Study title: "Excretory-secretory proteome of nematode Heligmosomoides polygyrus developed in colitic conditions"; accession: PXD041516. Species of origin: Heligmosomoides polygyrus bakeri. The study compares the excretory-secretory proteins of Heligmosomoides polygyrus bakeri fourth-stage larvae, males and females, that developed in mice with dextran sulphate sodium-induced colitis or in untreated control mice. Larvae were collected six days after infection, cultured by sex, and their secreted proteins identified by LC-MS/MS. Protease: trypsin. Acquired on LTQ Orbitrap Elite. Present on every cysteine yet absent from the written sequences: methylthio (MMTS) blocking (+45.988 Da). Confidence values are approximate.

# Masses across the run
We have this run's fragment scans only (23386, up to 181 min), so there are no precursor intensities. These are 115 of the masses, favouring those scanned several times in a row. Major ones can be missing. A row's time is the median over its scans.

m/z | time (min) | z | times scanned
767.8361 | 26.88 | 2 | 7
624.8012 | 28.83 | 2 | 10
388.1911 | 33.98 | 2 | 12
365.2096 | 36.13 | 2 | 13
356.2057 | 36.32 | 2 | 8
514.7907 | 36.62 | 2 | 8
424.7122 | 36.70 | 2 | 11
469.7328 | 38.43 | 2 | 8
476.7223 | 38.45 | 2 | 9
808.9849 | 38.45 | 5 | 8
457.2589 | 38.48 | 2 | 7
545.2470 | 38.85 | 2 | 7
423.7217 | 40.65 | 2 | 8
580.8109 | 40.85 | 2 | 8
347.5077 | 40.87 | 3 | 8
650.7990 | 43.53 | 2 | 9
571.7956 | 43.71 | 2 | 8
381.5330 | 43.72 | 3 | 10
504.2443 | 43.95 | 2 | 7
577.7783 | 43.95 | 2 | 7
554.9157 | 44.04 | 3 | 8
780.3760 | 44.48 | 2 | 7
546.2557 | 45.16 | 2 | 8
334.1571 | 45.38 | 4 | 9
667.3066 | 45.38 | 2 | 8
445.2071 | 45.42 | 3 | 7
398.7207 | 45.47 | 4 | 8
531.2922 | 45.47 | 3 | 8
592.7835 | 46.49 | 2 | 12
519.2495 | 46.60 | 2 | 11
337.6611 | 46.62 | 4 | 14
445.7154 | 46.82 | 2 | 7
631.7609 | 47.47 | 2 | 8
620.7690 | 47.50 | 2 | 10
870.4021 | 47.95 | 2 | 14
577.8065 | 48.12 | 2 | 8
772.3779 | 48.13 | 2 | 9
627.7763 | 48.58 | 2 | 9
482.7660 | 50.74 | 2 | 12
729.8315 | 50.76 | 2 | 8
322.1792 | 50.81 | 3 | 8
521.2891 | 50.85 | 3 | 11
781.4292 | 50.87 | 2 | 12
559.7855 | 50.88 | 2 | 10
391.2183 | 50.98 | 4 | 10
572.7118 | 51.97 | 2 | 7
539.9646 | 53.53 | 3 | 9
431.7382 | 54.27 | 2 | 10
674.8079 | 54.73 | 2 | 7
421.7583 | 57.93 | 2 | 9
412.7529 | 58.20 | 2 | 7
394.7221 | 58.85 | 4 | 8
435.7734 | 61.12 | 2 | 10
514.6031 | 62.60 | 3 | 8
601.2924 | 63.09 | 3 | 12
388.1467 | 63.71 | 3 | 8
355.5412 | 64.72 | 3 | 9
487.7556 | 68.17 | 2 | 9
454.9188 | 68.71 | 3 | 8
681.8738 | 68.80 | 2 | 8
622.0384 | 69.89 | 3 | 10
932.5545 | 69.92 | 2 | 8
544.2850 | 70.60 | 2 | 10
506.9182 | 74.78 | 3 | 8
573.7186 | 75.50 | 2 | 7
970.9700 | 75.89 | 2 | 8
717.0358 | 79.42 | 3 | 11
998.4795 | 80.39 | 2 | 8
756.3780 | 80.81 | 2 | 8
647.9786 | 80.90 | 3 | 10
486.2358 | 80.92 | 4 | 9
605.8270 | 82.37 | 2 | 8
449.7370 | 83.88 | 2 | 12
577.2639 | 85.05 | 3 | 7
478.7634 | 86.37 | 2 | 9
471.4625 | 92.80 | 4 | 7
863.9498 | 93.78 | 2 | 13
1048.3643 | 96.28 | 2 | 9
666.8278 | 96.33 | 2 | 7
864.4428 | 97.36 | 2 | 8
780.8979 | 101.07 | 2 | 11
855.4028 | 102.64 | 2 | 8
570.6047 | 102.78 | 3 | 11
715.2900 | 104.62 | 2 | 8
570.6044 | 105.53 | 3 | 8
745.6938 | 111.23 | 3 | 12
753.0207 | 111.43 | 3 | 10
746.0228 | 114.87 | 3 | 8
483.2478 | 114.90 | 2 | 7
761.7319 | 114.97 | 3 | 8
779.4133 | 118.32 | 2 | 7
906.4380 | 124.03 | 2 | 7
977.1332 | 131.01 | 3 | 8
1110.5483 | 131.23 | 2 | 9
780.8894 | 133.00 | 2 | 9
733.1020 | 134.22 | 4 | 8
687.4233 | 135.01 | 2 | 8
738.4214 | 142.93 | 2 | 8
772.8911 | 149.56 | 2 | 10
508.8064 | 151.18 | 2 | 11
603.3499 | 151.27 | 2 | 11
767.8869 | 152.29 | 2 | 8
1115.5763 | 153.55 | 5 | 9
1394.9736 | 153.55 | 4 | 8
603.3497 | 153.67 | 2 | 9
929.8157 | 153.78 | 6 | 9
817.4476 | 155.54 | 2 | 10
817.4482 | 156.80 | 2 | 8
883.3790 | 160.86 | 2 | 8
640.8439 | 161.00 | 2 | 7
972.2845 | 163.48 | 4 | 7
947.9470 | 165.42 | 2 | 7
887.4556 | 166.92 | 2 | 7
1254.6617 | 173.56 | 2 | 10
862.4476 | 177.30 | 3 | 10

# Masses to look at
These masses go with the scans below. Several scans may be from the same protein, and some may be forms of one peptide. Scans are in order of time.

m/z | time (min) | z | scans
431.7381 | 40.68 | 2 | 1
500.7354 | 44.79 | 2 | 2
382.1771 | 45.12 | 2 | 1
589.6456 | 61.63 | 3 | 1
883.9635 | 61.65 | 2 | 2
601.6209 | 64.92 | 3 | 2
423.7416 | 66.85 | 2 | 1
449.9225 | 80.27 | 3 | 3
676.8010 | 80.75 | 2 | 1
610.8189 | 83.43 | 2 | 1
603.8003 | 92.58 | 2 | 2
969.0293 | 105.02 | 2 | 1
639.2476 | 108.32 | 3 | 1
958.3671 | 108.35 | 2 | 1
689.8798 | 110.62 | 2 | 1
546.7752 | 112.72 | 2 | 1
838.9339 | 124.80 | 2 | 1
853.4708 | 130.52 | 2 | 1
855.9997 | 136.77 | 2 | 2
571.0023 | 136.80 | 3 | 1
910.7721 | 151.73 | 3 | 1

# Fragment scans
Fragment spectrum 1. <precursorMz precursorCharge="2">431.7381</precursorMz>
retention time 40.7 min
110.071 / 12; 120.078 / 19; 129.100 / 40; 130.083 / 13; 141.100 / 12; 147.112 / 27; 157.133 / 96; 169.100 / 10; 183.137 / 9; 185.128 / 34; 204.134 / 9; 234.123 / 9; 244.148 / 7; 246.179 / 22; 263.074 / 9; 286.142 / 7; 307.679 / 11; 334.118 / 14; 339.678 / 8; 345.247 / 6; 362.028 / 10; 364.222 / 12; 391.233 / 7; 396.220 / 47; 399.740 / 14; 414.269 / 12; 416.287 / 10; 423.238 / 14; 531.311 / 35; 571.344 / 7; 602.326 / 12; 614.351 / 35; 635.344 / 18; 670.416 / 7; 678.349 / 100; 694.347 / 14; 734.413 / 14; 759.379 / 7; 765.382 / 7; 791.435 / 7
Fragment ions: y1 +K 147.11, y2 +V 246.18, y3 +V 345.25, y4 +A 416.29, y5 +D 531.31, y6 +M[+15.9949] 678.35, y6++ 339.68, y7 +L 791.44, y7++ 396.22, b2 +AL 185.13, y6-CH4SO 614.35, y6-CH4SO++ 307.68, y7-CH4SO++ 364.22, a2 157.13, precursor-CH4SO++ 399.74
ID: ALM[+15.9949]DAVVK
Estimated confidence: 99%
Source protein: Phosphoglycerate kinase (HPBE_LOCUS20431, A0A183GDT5)

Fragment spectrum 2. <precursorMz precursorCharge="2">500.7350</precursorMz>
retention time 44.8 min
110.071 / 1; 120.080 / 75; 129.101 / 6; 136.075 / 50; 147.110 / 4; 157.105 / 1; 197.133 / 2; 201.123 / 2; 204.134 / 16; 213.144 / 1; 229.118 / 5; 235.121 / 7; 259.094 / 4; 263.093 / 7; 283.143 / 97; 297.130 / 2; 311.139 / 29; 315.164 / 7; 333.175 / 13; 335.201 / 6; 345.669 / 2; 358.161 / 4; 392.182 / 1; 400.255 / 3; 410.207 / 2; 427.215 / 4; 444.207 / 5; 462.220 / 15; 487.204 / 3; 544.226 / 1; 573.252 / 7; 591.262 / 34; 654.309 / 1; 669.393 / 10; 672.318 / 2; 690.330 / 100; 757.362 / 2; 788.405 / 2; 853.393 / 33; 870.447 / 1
Fragment ions: y1 +K 147.11, y2 +G 204.13, y3 +E 333.18, y4 +E 462.22, y5 +E 591.26, y6 +V 690.33, y6++ 345.67, y7 +Y 853.39, b2 +FY 311.14, b3 +V 410.21, y1-H2O 129.10, y3-H2O 315.16, y4-H2O 444.21, y5-H2O 573.25, y6-H2O 672.32, a2 283.14, internal VE-CO 201.12, internal VE 229.12, internal EE 259.09, internal VEE 358.16, internal YVE 392.18, internal VEEE 487.20, immonium F 120.08, immonium Y 136.08
ID: FYVEEEGK
Estimated confidence: 99%
Source protein: Phosphoglycerate kinase (HPBE_LOCUS20431, A0A183GDT5)

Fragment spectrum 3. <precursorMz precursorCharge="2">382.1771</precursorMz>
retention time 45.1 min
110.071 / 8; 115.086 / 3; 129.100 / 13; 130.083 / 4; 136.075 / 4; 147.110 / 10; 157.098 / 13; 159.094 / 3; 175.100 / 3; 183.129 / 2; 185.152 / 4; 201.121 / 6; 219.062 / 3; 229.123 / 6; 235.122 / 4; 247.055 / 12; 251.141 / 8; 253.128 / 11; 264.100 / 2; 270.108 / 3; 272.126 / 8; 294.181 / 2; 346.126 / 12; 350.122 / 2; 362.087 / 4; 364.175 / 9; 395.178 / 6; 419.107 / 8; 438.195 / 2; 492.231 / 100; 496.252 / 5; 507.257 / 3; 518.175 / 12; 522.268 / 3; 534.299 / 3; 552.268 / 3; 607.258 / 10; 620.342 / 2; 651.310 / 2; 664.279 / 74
Fragment ions: y3 +CVK 395.18, y4 +P 492.23, y5 +D 607.26, y6 +G 664.28, b2 +VG 157.10, b3 +D 272.13, b5 +PC 518.18, a2 129.10, internal PC-CO 219.06, internal PC 247.06, internal GDP 270.11, internal PCV 346.13, internal DPC 362.09, internal GDPC 419.11
ID: VGDPCVK
Estimated confidence: 99%
Source protein: Venom allergen/ancylostoma secreted protein-like 6 (G4XWX3)

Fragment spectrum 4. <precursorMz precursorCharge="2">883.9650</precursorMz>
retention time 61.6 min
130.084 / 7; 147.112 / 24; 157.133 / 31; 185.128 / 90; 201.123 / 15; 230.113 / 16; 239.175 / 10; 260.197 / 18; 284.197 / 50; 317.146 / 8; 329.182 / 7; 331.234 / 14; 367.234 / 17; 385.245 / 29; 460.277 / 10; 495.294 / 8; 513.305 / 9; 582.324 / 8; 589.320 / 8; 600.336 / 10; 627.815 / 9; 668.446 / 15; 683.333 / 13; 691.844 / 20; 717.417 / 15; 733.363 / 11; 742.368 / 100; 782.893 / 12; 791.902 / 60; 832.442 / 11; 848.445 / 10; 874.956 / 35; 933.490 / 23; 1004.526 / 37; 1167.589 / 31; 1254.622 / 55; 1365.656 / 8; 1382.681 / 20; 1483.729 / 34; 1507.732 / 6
Fragment ions: y1 +K 147.11, y2 +L 260.20, y3 +A 331.23, y4 +E 460.28, y5 +E 589.32, y6 +K 717.42, y7 +D 832.44, y8 +T 933.49, y9 +A 1004.53, y10 +Y 1167.59, y11 +S 1254.62, y11++ 627.82, y12 +Q 1382.68, y12++ 691.84, y13 +T 1483.73, y13++ 742.37, y14++ +V 791.90, y15++ +L 848.45, b2 +AL 185.13, b3 +V 284.20, b4 +T 385.25, b5 +Q 513.31, b6 +S 600.34, b14 1507.73, y12-NH3 1365.66, y12-NH3++ 683.33, y13-H2O++ 733.36, y14-H2O++ 782.89, b4-H2O 367.23, b5-H2O 495.29, b6-H2O 582.32, a2 157.13, precursor-H2O++ 874.96, internal VT 201.12, internal TQ 230.11, internal TQS 317.15, internal VTQ 329.18
ID: ALVTQSYATDKEEALK
Estimated confidence: 99%
Source protein: Venom allergen/ancylostoma secreted protein-like 6 (G4XWX3)

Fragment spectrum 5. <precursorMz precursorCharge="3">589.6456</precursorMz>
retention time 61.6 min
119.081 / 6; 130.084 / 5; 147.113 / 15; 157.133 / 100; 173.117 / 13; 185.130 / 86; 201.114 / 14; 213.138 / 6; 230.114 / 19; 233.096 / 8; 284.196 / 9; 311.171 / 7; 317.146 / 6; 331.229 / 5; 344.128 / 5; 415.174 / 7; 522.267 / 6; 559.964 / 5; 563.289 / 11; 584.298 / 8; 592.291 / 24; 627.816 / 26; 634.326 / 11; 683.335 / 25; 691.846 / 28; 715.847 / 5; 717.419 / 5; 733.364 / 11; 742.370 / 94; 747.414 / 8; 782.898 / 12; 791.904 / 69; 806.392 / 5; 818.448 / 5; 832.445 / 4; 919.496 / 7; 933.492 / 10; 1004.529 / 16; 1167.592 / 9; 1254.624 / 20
Same neutral mass as scan 4, at another charge and at about the same time. The peaks in common include scan 4's y8, y9, y10, y11, y11++, y12++, y13++ and y14++.
Fragment ions: y1 +K 147.11, y6 717.42, y7 +D 832.45, y8 +T 933.49, y9 +A 1004.53, y10 +Y 1167.59, y10++ 584.30, y11 +S 1254.62, y11++ 627.82, y12++ +Q 691.85, y13++ +T 742.37, y14++ +V 791.90, b2 +AL 185.13, b3 +V 284.20, y12-NH3++ 683.34, y13-H2O++ 733.36, y14-H2O++ 782.90, a2 157.13, internal TQ 230.11, internal TQS 317.15
ID: ALVTQSYATDKEEALK
Estimated confidence: 99%
Source protein: Venom allergen/ancylostoma secreted protein-like 6 (G4XWX3)
Likely interfering peptide: EMTALAPSTMK, 2+, precursor 590.29. Ions: y5 563.29, y6 634.33, y7 747.41, y8 818.45, y9 919.50

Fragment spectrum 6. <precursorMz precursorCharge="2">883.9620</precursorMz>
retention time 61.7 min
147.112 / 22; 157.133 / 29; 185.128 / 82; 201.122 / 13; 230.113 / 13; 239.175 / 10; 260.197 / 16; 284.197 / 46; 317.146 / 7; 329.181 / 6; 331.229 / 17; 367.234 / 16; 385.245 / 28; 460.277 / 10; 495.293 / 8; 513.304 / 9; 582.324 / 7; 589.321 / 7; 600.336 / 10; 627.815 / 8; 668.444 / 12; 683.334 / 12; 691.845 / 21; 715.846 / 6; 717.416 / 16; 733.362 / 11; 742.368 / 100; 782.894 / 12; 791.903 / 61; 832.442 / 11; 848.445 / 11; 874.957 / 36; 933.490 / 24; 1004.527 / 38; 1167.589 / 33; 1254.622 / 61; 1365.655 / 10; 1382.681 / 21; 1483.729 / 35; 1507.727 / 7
The same neutral mass as scan 5, at another charge and at about the same time. Recurring here: scan 5's y8, y9, y10, y11, y11++, y12++, y13++ and y14++.
Fragment ions: y1 +K 147.11, y2 +L 260.20, y4 +EA 460.28, y5 +E 589.32, y6 +K 717.42, y7 +D 832.44, y8 +T 933.49, y9 +A 1004.53, y10 +Y 1167.59, y11 +S 1254.62, y11++ 627.82, y12 +Q 1382.68, y12++ 691.85, y13 +T 1483.73, y13++ 742.37, y14++ +V 791.90, y15++ +L 848.45, b2 +AL 185.13, b3 +V 284.20, b4 +T 385.25, b5 +Q 513.30, b6 +S 600.34, b14 1507.73, y12-NH3 1365.66, y12-NH3++ 683.33, y13-H2O++ 733.36, y14-H2O++ 782.89, b4-H2O 367.23, b5-H2O 495.29, b6-H2O 582.32, a2 157.13, precursor-H2O++ 874.96, internal VT 201.12, internal TQ 230.11, internal TQS 317.15, internal VTQ 329.18
ID: ALVTQSYATDKEEALK
Estimated confidence: 99%
Source protein: Venom allergen/ancylostoma secreted protein-like 6 (G4XWX3)

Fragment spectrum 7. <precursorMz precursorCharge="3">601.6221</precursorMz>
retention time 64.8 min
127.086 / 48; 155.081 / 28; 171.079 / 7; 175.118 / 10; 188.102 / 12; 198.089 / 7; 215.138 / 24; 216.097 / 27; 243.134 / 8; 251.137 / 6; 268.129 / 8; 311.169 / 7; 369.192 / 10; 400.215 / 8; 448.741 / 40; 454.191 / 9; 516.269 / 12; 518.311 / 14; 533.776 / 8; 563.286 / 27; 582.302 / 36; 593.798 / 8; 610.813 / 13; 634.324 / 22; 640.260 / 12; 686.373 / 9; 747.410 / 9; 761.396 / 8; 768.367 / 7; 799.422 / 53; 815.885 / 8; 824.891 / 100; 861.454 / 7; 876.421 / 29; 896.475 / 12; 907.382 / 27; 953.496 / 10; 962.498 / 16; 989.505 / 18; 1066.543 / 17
Fragment ions: -
ID: no reliable match

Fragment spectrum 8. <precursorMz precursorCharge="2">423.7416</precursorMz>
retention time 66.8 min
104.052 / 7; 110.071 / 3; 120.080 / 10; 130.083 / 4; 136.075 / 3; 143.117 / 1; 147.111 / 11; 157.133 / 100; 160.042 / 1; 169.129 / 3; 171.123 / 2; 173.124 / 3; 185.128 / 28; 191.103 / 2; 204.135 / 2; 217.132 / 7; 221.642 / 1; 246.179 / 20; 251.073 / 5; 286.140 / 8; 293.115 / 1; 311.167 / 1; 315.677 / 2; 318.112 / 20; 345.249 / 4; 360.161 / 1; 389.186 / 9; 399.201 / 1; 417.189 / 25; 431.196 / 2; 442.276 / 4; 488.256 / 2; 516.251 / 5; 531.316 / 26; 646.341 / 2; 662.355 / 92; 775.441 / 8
Against scan 1, this peptide measures about 15.99 Da lighter. Recurring here: scan 1's b2, y1, y2, y3 and y5. Moved by the same mass: that scan's y6 to 662.36, y7 to 775.44.
Fragment ions: y1 +K 147.11, y2 +V 246.18, y3 +V 345.25, y5 +DA 531.32, y6 +M 662.36, y7 +L 775.44, b2 +AL 185.13, b4 +MD 431.20, a2 157.13, internal DAV 286.14, internal MDA 318.11, internal LMD 360.16, immonium M 104.05
ID: ALMDAVVK
Estimated confidence: 99%
Source protein: Phosphoglycerate kinase (HPBE_LOCUS20431, A0A183GDT5)

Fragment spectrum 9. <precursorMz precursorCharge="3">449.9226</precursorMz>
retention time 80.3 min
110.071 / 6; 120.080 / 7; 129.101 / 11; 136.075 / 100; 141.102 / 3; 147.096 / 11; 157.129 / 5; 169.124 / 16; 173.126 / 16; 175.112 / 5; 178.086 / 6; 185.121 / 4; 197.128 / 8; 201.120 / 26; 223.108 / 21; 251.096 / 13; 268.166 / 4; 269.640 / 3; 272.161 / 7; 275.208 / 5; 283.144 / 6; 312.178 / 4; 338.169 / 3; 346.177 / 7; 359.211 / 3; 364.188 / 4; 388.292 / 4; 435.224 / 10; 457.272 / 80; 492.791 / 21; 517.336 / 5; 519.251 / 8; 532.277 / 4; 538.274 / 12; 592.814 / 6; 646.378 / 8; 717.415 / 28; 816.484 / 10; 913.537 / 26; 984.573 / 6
Fragment ions: y2 +KK 275.21, y3 +L 388.29, y4 +E 517.34, y5 +E 646.38, y6 +A 717.42, y6++ 359.21, y7 +V 816.48, y8 +P 913.54, y8++ 457.27, y9 +A 984.57, y9++ 492.79, b3 +YSL 364.19, b4 +A 435.22, b5 +P 532.28, y1-H2O 129.10, b3-H2O 346.18, b11-NH3++ 592.81, a2 223.11, internal PV 197.13, internal APV 268.17, internal SLA 272.16, immonium Y 136.08
ID: YSLAPVAEELKK
Estimated confidence: 99%
Source protein: Phosphoglycerate kinase (HPBE_LOCUS20431, A0A183GDT5)

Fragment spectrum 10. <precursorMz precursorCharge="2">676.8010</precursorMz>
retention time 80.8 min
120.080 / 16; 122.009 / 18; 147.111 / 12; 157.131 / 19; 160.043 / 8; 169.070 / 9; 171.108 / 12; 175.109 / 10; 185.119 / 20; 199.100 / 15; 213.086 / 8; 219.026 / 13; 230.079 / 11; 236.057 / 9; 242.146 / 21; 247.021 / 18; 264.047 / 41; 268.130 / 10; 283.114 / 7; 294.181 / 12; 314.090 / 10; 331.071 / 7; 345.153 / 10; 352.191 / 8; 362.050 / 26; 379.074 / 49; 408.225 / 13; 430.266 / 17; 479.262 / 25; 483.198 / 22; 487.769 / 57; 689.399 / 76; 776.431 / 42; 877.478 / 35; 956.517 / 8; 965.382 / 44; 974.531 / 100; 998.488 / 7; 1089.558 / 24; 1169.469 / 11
Fragment ions: y1 +K 147.11, y2 +F 294.18, y3 +N 408.23, y4 +A 479.26, y6 +PI 689.40, y7 +S 776.43, y8 +T 877.48, y9 +P 974.53, y9++ 487.77, y10 +D 1089.56, b2 +CN 264.05, b3 +D 379.07, y9-H2O 956.52, b2-NH3 247.02, b3-NH3 362.05, a1 122.01, internal DP 213.09, internal ND 230.08, immonium F 120.08
ID: CNDPTSPIANFK
Estimated confidence: 99%
Source protein: Activin_recp domain-containing protein (HPBE_LOCUS6033, A0A3P7X186)

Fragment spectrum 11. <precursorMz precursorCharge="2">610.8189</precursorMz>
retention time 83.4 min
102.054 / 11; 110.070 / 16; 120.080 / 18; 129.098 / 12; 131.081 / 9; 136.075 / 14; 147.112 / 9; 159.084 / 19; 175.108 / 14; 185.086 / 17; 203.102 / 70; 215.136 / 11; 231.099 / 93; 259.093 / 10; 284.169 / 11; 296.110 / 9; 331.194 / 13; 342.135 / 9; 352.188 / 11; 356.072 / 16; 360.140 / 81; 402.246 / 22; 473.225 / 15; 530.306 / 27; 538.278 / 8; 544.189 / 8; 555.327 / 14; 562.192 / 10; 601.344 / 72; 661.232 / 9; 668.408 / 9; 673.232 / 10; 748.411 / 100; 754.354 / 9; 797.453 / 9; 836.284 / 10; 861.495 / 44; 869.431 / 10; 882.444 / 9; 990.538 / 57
Fragment ions: y4 402.25, y5 +Q 530.31, y6 +A 601.34, y7 +F 748.41, y8 +L 861.50, y9 +E 990.54, b2 +TE 231.10, b3 +E 360.14, b4 +L 473.23, a2 203.10, internal EE 259.09, immonium E 102.05, immonium F 120.08
ID: TEELFAQAVGR
Estimated confidence: 99%
Source protein: Phosphoglycerate kinase (HPBE_LOCUS20431, A0A183GDT5)

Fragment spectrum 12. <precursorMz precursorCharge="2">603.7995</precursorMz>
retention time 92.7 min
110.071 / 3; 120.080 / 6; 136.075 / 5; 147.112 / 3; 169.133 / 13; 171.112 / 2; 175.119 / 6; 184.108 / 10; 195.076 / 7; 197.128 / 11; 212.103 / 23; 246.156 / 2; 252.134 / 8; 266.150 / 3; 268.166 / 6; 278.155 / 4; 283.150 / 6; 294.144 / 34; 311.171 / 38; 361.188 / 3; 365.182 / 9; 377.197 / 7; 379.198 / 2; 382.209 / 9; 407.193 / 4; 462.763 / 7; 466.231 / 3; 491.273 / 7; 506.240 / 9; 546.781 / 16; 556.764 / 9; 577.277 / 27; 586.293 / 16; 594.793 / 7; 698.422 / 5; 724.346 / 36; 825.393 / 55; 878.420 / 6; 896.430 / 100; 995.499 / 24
Fragment ions: y1 +R 175.12, y2 +A 246.16, y3 +M 377.20, y4 +E 506.24, y5 +A 577.28, y6 +F 724.35, y7 +T 825.39, y8 +A 896.43, y9 +V 995.50, y10++ +P 546.78, b2 +NP 212.10, b3 +V 311.17, b4 +A 382.21, y8-H2O 878.42, b2-NH3 195.08, b3-NH3 294.14, b4-NH3 365.18, b5-NH3 466.23, a2 184.11, precursor-H2O++ 594.79, internal PV-CO 169.13, internal VA 171.11, internal PV 197.13, internal PVA 268.17, immonium F 120.08
ID: NPVATFAEMAR
Estimated confidence: 99%
Source protein: Venom allergen/ancylostoma secreted protein-like 6 (G4XWX3)

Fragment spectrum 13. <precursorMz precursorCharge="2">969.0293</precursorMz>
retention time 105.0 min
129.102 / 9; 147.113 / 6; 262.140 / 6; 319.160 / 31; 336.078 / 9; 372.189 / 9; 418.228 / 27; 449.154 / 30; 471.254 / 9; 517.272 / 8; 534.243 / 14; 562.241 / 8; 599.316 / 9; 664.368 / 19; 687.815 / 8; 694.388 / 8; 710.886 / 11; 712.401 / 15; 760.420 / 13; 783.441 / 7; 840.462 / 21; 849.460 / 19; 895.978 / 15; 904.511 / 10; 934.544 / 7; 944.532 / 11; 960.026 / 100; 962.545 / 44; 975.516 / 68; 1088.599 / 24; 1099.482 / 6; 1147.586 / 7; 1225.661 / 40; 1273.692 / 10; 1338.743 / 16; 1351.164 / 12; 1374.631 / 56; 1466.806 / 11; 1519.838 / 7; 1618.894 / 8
Fragment ions: y1 +K 147.11, y2 +D 262.14, y3 +G 319.16, y4 +V 418.23, y6 +FV 664.37, y9 +PVD 975.52, y10 +L 1088.60, y11 +H 1225.66, y12 +I 1338.74, y13 +Q 1466.81, y14++ +V 783.44, y15++ +N 840.46, y16++ +K 904.51, b3 +EKN 372.19, b4 +V 471.25, b5 +Q 599.32, b6 +I 712.40, b7 +H 849.46, b8 +L 962.55, b11 +PVD 1273.69, b12++ +F 710.89, b13 +V 1519.84, b13++ 760.42, b14 +V 1618.89, b16++ +GD 895.98, y1-H2O 129.10, b6-H2O 694.39, b8-H2O 944.53, a8 934.54, precursor-H2O++ 960.03
ID: EKNVQIHLPVDFVVGDK
Estimated confidence: 99%
Source protein: Phosphoglycerate kinase (HPBE_LOCUS20431, A0A183GDT5)

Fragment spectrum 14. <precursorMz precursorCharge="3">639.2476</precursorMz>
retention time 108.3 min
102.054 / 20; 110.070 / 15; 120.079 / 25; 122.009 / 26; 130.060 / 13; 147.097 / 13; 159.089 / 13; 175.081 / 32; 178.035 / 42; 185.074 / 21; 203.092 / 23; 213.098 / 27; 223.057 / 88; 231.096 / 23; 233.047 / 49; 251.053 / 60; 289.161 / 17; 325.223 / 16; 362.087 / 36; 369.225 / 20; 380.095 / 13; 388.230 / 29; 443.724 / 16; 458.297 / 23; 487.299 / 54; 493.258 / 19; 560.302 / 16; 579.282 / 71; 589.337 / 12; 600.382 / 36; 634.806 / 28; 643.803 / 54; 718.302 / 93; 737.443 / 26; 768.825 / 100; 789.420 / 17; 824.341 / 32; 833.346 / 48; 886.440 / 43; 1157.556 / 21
Fragment ions: y2 +NR 289.16, y3 +V 388.23, y4 +V 487.30, y5 +I 600.38, y6 +H 737.44, y6++ 369.23, y7 +C 886.44, y7++ 443.72, y8++ +V 493.26, y10 +GD 1157.56, y10++ 579.28, y11++ +E 643.80, y12++ +C 718.30, y13++ +T 768.83, y14++ +E 833.35, b2 +CT 251.05, b3 +E 380.10, y14-H2O++ 824.34, b3-H2O 362.09, a1 122.01, a2 223.06, internal TE 231.10, immonium E 102.05, immonium H 110.07
ID: CTETCEGDVCHIVVNR
Estimated confidence: 99%
Source protein: Activin_recp domain-containing protein (HPBE_LOCUS6033, A0A3P7X186)

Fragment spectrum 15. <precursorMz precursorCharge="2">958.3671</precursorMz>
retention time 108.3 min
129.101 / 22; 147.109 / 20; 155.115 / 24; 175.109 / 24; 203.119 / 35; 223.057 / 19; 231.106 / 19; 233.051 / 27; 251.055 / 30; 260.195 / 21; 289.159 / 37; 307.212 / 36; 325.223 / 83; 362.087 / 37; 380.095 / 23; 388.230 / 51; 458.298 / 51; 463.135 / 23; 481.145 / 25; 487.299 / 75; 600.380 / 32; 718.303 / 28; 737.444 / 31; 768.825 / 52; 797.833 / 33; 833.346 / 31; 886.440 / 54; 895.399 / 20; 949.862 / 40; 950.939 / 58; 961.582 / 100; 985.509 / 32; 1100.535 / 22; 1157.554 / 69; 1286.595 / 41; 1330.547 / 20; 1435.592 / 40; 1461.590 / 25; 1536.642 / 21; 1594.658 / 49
Same neutral mass as scan 14, in a different charge state and at about the same time. Shared peaks include that scan's y4, y5, y6, y7, y10, y12++, y13++ and y14++.
Fragment ions: y2 +NR 289.16, y3 +V 388.23, y4 +V 487.30, y5 +I 600.38, y6 +H 737.44, y7 +C 886.44, y8 +V 985.51, y9 +D 1100.54, y10 +G 1157.55, y11 +E 1286.60, y12 +C 1435.59, y12++ 718.30, y13 +T 1536.64, y13++ 768.83, y14++ +E 833.35, b2 +CT 251.06, b3 +E 380.10, b4 +T 481.15, b3-H2O 362.09, b4-H2O 463.14, a2 223.06, precursor-NH3++ 949.86
ID: CTETCEGDVCHIVVNR
Estimated confidence: 99%
Source protein: Activin_recp domain-containing protein (HPBE_LOCUS6033, A0A3P7X186)

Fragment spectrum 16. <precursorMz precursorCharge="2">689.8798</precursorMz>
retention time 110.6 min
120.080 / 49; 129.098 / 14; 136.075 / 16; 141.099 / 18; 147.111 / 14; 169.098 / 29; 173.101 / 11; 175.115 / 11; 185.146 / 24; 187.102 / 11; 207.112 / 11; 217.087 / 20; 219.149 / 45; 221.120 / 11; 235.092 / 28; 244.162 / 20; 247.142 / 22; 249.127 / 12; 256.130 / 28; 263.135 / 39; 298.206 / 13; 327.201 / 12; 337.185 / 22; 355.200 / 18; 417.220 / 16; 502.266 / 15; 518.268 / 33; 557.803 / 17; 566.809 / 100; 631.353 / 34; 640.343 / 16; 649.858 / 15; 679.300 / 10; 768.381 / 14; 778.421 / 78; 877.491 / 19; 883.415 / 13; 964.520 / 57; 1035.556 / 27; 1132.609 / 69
Fragment ions: y4 417.22, y5 +T 518.27, y6 +I 631.35, y7 +F 778.42, y8 +V 877.49, y9 +S 964.52, y10 +A 1035.56, y11 +P 1132.61, y11++ 566.81, y12++ +F 640.34, b2 +VF 247.14, b5 +PAS 502.27, y11-H2O++ 557.80, a2 219.15, internal PA 169.10, internal PAS 256.13, internal PASV 355.20, immonium F 120.08
ID: VFPASVFITGANR
Estimated confidence: 99%
Source protein: Oxidoreductase (HPBE_LOCUS413, A0A183F2P1)

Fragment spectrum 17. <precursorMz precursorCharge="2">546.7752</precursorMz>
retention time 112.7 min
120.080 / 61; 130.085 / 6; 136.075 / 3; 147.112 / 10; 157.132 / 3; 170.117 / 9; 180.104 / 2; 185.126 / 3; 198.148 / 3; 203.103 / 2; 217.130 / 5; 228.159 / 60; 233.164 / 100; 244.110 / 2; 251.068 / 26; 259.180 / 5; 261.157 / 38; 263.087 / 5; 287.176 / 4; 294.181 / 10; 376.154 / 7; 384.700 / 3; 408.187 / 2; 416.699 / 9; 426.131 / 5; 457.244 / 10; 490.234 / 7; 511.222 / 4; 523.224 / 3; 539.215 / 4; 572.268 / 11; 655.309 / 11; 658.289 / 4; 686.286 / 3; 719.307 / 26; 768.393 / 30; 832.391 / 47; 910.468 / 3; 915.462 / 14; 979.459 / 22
Fragment ions: y1 +K 147.11, y2 +F 294.18, y3 +Y 457.24, y4 +D 572.27, y5 +M[+15.9949] 719.31, y6 +I 832.39, y6++ 416.70, y7 +F 979.46, y7++ 490.23, b2 +LF 261.16, y1-NH3 130.09, y5-CH4SO 655.31, y6-CH4SO 768.39, y6-CH4SO++ 384.70, y6-NH3++ 408.19, y7-CH4SO 915.46, a2 233.16, internal IM[+15.9949]D 376.15, internal M[+15.9949]DY 426.13, internal FIM[+15.9949]D 523.22, internal IM[+15.9949]DY 539.22, immonium F 120.08, immonium Y 136.08
ID: LFIM[+15.9949]DYFK
Estimated confidence: 99%
Source protein: Venom allergen/ancylostoma secreted protein-like 6 (G4XWX3)

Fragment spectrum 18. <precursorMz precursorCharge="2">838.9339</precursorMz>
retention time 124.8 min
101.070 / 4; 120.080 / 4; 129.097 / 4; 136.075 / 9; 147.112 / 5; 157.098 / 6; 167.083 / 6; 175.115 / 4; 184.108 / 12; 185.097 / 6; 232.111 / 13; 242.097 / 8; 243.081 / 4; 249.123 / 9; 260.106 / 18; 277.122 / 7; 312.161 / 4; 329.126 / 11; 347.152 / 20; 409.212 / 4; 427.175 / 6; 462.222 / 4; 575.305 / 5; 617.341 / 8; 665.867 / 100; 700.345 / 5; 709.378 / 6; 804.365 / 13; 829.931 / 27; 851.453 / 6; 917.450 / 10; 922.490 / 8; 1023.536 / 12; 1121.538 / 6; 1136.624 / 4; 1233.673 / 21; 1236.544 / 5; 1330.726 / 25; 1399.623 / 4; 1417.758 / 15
Fragment ions: y1 +K 147.11, y4 +DAE 462.22, y5 +L 575.31, y7 +YI 851.45, y8 +A 922.49, y9 +T 1023.54, y10 +L 1136.62, y11 +P 1233.67, y11++ 617.34, y12 +P 1330.73, y12++ 665.87, y13 +S 1417.76, y13++ 709.38, b2 +QM 260.11, b2-H2O 242.10, b2-NH3 243.08, b3-H2O 329.13, a1 101.07, a2 232.11, precursor-H2O++ 829.93, immonium Y 136.08
ID: QMSPPLTAYILDAEK
Estimated confidence: 99%
Source protein: Venom allergen/ancylostoma secreted protein-like 6 (G4XWX3)

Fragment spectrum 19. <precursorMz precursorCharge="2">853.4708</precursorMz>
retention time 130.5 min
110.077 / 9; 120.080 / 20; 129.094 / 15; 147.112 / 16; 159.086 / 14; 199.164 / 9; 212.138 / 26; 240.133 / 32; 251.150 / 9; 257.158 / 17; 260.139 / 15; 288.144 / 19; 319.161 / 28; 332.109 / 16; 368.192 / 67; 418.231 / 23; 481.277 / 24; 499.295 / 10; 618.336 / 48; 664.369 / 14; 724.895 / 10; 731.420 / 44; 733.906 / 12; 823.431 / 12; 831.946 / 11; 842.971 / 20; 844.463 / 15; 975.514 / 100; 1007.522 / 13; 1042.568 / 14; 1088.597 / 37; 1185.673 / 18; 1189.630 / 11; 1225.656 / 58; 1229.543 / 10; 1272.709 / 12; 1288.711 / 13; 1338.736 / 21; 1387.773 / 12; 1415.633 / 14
Against scan 13, this peptide measures about 231.12 Da lighter. The peaks in common include that scan's y1, y3, y4, y6, y9, y10, y11 and y12. Moved by the same mass: that scan's b4 to 240.13 (b2 here), b5 to 368.19 (b3 here), b6 to 481.28 (b4 here), b7 to 618.34 (b5 here), b8 to 731.42 (b6 here).
Fragment ions: y1 +K 147.11, y3 +GD 319.16, y4 +V 418.23, y6 +FV 664.37, y9 +PVD 975.51, y10 +L 1088.60, y11 +H 1225.66, y12 +I 1338.74, y13++ +Q 733.91, b2 +[+26.0157]-NV 240.13, b3 +Q 368.19, b4 +I 481.28, b5 +H 618.34, b6 +L 731.42, b9 +PVD 1042.57, b10 +F 1189.63, b11 +V 1288.71, b12 +V 1387.77, y13-H2O++ 724.90, a2 212.14, precursor-H2O++ 844.46, internal IH 251.15, immonium F 120.08
ID: [+26.0157]-NVQIHLPVDFVVGDK
Estimated confidence: 85%
Source protein: Phosphoglycerate kinase (HPBE_LOCUS20431, A0A183GDT5)

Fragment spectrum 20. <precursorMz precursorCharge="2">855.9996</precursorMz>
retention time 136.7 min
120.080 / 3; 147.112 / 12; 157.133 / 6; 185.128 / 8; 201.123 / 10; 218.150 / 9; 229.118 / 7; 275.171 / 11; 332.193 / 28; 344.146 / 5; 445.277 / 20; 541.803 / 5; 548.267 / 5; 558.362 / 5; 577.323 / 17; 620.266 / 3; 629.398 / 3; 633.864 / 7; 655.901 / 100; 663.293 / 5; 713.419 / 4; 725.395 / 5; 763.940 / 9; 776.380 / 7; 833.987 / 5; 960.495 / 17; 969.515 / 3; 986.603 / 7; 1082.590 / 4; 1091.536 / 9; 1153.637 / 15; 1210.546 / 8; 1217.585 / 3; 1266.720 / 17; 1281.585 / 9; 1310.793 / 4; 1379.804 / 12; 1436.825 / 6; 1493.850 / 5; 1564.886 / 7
Fragment ions: y1 +K 147.11, y2 +A 218.15, y3 +G 275.17, y4 +G 332.19, y5 +L 445.28, y6 +I 558.36, y7 +A 629.40, y10 +PFL 986.60, y13 +PAR 1310.79, y13++ 655.90, y14++ +D 713.42, y15++ +T 763.94, b2 +AL 185.13, b7 725.40, b9 +PF 969.52, b10 +L 1082.59, b10++ 541.80, b11 +A 1153.64, b11++ 577.32, b12 +I 1266.72, b12++ 633.86, b13 +L 1379.80, b14 +G 1436.83, b15 +G 1493.85, b16 +A 1564.89, y2-NH3 201.12, a2 157.13, immonium F 120.08
ID: ALTDPARPFLAILGGAK
Estimated confidence: 99%
Source protein: Phosphoglycerate kinase (HPBE_LOCUS20431, A0A183GDT5)

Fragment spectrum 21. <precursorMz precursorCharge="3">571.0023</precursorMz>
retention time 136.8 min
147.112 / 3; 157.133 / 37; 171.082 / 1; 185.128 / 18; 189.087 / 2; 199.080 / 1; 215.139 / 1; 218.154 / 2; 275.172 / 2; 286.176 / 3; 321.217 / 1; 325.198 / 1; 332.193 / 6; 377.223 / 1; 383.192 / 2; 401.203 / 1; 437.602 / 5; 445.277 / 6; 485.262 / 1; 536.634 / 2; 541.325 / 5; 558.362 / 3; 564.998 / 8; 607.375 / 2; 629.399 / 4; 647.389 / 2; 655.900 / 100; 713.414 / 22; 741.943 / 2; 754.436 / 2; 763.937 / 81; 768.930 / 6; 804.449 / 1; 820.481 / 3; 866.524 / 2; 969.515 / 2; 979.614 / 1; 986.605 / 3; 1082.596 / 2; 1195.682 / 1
Same neutral mass as scan 20, at another charge and at about the same time. Recurring here: that scan's y4, y5, y6, y7, y10, y13++, y14++ and y15++.
Fragment ions: y1 +K 147.11, y3 +GA 275.17, y4 +G 332.19, y5 +L 445.28, y6 +I 558.36, y7 +A 629.40, y10 +PFL 986.61, y12++ +AR 607.38, y13++ +P 655.90, y14++ +D 713.41, y15++ +T 763.94, y16++ +L 820.48, b2 +AL 185.13, b3 +T 286.18, b4 +D 401.20, b9 969.52, b9++ 485.26, b10 +L 1082.60, y13-NH3++ 647.39, b4-H2O 383.19, a2 157.13, precursor-H2O+++ 565.00, internal LT 215.14, internal PAR 325.20
ID: ALTDPARPFLAILGGAK
Estimated confidence: 99%
Source protein: Phosphoglycerate kinase (HPBE_LOCUS20431, A0A183GDT5)

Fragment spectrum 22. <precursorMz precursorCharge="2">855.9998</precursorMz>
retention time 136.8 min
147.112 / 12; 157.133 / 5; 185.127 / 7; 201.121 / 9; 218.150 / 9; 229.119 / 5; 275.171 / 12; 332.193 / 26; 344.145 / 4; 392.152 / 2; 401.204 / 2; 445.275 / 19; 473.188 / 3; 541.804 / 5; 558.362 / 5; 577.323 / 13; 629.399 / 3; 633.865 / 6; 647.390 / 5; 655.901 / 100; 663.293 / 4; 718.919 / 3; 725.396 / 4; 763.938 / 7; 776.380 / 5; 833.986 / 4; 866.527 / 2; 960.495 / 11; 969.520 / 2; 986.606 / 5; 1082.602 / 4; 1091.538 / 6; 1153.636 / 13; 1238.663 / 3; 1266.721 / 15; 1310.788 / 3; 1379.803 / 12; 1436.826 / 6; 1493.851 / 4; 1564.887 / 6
The same neutral mass as scan 21, at another charge and at about the same time. Shared peaks include scan 21's y3, y4, y5, y6, y7, y10, y13++ and y15++.
Fragment ions: y1 +K 147.11, y2 +A 218.15, y3 +G 275.17, y4 +G 332.19, y5 +L 445.28, y6 +I 558.36, y7 +A 629.40, y10 +PFL 986.61, y13 +PAR 1310.79, y13++ 655.90, y15++ +TD 763.94, b2 +AL 185.13, b4 +TD 401.20, b7 +PAR 725.40, b9 +PF 969.52, b10 +L 1082.60, b10++ 541.80, b11 +A 1153.64, b11++ 577.32, b12 +I 1266.72, b12++ 633.87, b13 +L 1379.80, b14 +G 1436.83, b14++ 718.92, b15 +G 1493.85, b16 +A 1564.89, y2-NH3 201.12, y13-NH3++ 647.39, a2 157.13
ID: ALTDPARPFLAILGGAK
Estimated confidence: 99%
Source protein: Phosphoglycerate kinase (HPBE_LOCUS20431, A0A183GDT5)

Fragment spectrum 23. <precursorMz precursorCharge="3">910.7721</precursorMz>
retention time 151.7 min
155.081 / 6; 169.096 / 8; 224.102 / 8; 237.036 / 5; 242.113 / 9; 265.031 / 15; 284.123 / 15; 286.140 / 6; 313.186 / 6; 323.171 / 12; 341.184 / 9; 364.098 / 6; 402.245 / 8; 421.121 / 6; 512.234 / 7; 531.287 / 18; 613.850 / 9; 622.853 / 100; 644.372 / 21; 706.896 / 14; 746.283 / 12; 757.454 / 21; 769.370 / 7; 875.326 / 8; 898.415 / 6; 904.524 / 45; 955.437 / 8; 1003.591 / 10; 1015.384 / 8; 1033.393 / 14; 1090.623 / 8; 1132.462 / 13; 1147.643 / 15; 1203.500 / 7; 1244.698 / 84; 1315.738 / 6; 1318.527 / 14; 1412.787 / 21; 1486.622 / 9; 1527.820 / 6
Fragment ions: y3 +NLR 402.25, y4 +E 531.29, y5 +L 644.37, y6 +L 757.45, y7 +F 904.52, y8 +V 1003.59, y9 +S 1090.62, y10 +G 1147.64, y11 +P 1244.70, y11++ 622.85, y12 +A 1315.74, y13 +P 1412.79, y13++ 706.90, y14 +D 1527.82, b2 +DC 265.03, b3 +V 364.10, b4 +G 421.12, b7 +PEV 746.28, b8 +E 875.33, b10 +SA 1033.39, b11 +V 1132.46, b12 +A 1203.50, b13 +D 1318.53, b15 +PA 1486.62, y11-H2O++ 613.85, b10-H2O 1015.38, a2 237.04, internal GP 155.08, internal PA 169.10, internal PGS-H2O 224.10, internal PGS 242.11, internal GPE 284.12, internal VAD 286.14, internal PAPG 323.17, internal PGSV 341.18
ID: DCVGPEVESAVADPAPGSVFLLENLR
Estimated confidence: 99%
Source protein: Phosphoglycerate kinase (HPBE_LOCUS20431, A0A183GDT5)

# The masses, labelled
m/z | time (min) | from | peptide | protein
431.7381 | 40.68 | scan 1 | ALM[+15.9949]DAVVK | Phosphoglycerate kinase (A0A183GDT5)
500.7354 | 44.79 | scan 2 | FYVEEEGK | Phosphoglycerate kinase (A0A183GDT5)
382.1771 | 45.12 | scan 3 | VGDPCVK | Venom allergen/ancylostoma secreted protein-like 6 (G4XWX3)
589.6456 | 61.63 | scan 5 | ALVTQSYATDKEEALK | Venom allergen/ancylostoma secreted protein-like 6 (G4XWX3)
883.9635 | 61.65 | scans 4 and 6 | ALVTQSYATDKEEALK | Venom allergen/ancylostoma secreted protein-like 6 (G4XWX3)
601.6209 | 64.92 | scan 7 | unassigned | -
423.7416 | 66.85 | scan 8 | ALMDAVVK | Phosphoglycerate kinase (A0A183GDT5)
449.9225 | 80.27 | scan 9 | YSLAPVAEELKK | Phosphoglycerate kinase (A0A183GDT5)
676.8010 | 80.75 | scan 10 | CNDPTSPIANFK | Activin_recp domain-containing protein (A0A3P7X186)
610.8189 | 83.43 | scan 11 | TEELFAQAVGR | Phosphoglycerate kinase (A0A183GDT5)
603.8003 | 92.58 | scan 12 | NPVATFAEMAR | Venom allergen/ancylostoma secreted protein-like 6 (G4XWX3)
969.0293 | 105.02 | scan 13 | EKNVQIHLPVDFVVGDK | Phosphoglycerate kinase (A0A183GDT5)
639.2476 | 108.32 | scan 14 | CTETCEGDVCHIVVNR | Activin_recp domain-containing protein (A0A3P7X186)
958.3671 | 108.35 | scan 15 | CTETCEGDVCHIVVNR | Activin_recp domain-containing protein (A0A3P7X186)
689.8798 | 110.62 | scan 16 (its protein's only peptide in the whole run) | VFPASVFITGANR | Oxidoreductase (A0A183F2P1) (rests on one peptide)
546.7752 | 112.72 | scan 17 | LFIM[+15.9949]DYFK | Venom allergen/ancylostoma secreted protein-like 6 (G4XWX3)
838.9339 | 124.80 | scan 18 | QMSPPLTAYILDAEK | Venom allergen/ancylostoma secreted protein-like 6 (G4XWX3)
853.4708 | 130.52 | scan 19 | [+26.0157]-NVQIHLPVDFVVGDK | Phosphoglycerate kinase (A0A183GDT5)
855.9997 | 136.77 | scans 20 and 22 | ALTDPARPFLAILGGAK | Phosphoglycerate kinase (A0A183GDT5)
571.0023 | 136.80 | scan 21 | ALTDPARPFLAILGGAK | Phosphoglycerate kinase (A0A183GDT5)
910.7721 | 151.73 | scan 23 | DCVGPEVESAVADPAPGSVFLLENLR | Phosphoglycerate kinase (A0A183GDT5)

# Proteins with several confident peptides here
- Scans 1, 2, 8, 9, 11, 13, 19, 20, 21, 22 and 23: 8 peptides of Phosphoglycerate kinase (HPBE_LOCUS20431, A0A183GDT5). These scans cover residues 74-85, 96-129, 198-214, 273-289, 318-328 and 352-359 of its 415 residues.
- Scans 3, 4, 5, 6, 12, 17 and 18: 5 peptides of Venom allergen/ancylostoma secreted protein-like 6 (G4XWX3). These scans cover residues 110-124, 201-207, 308-323 and 344-362 of its 417 residues.
- Scans 10, 14 and 15: 2 peptides of Activin_recp domain-containing protein (HPBE_LOCUS6033, A0A3P7X186). These scans cover residues 35-50 and 93-104 of its 243 residues.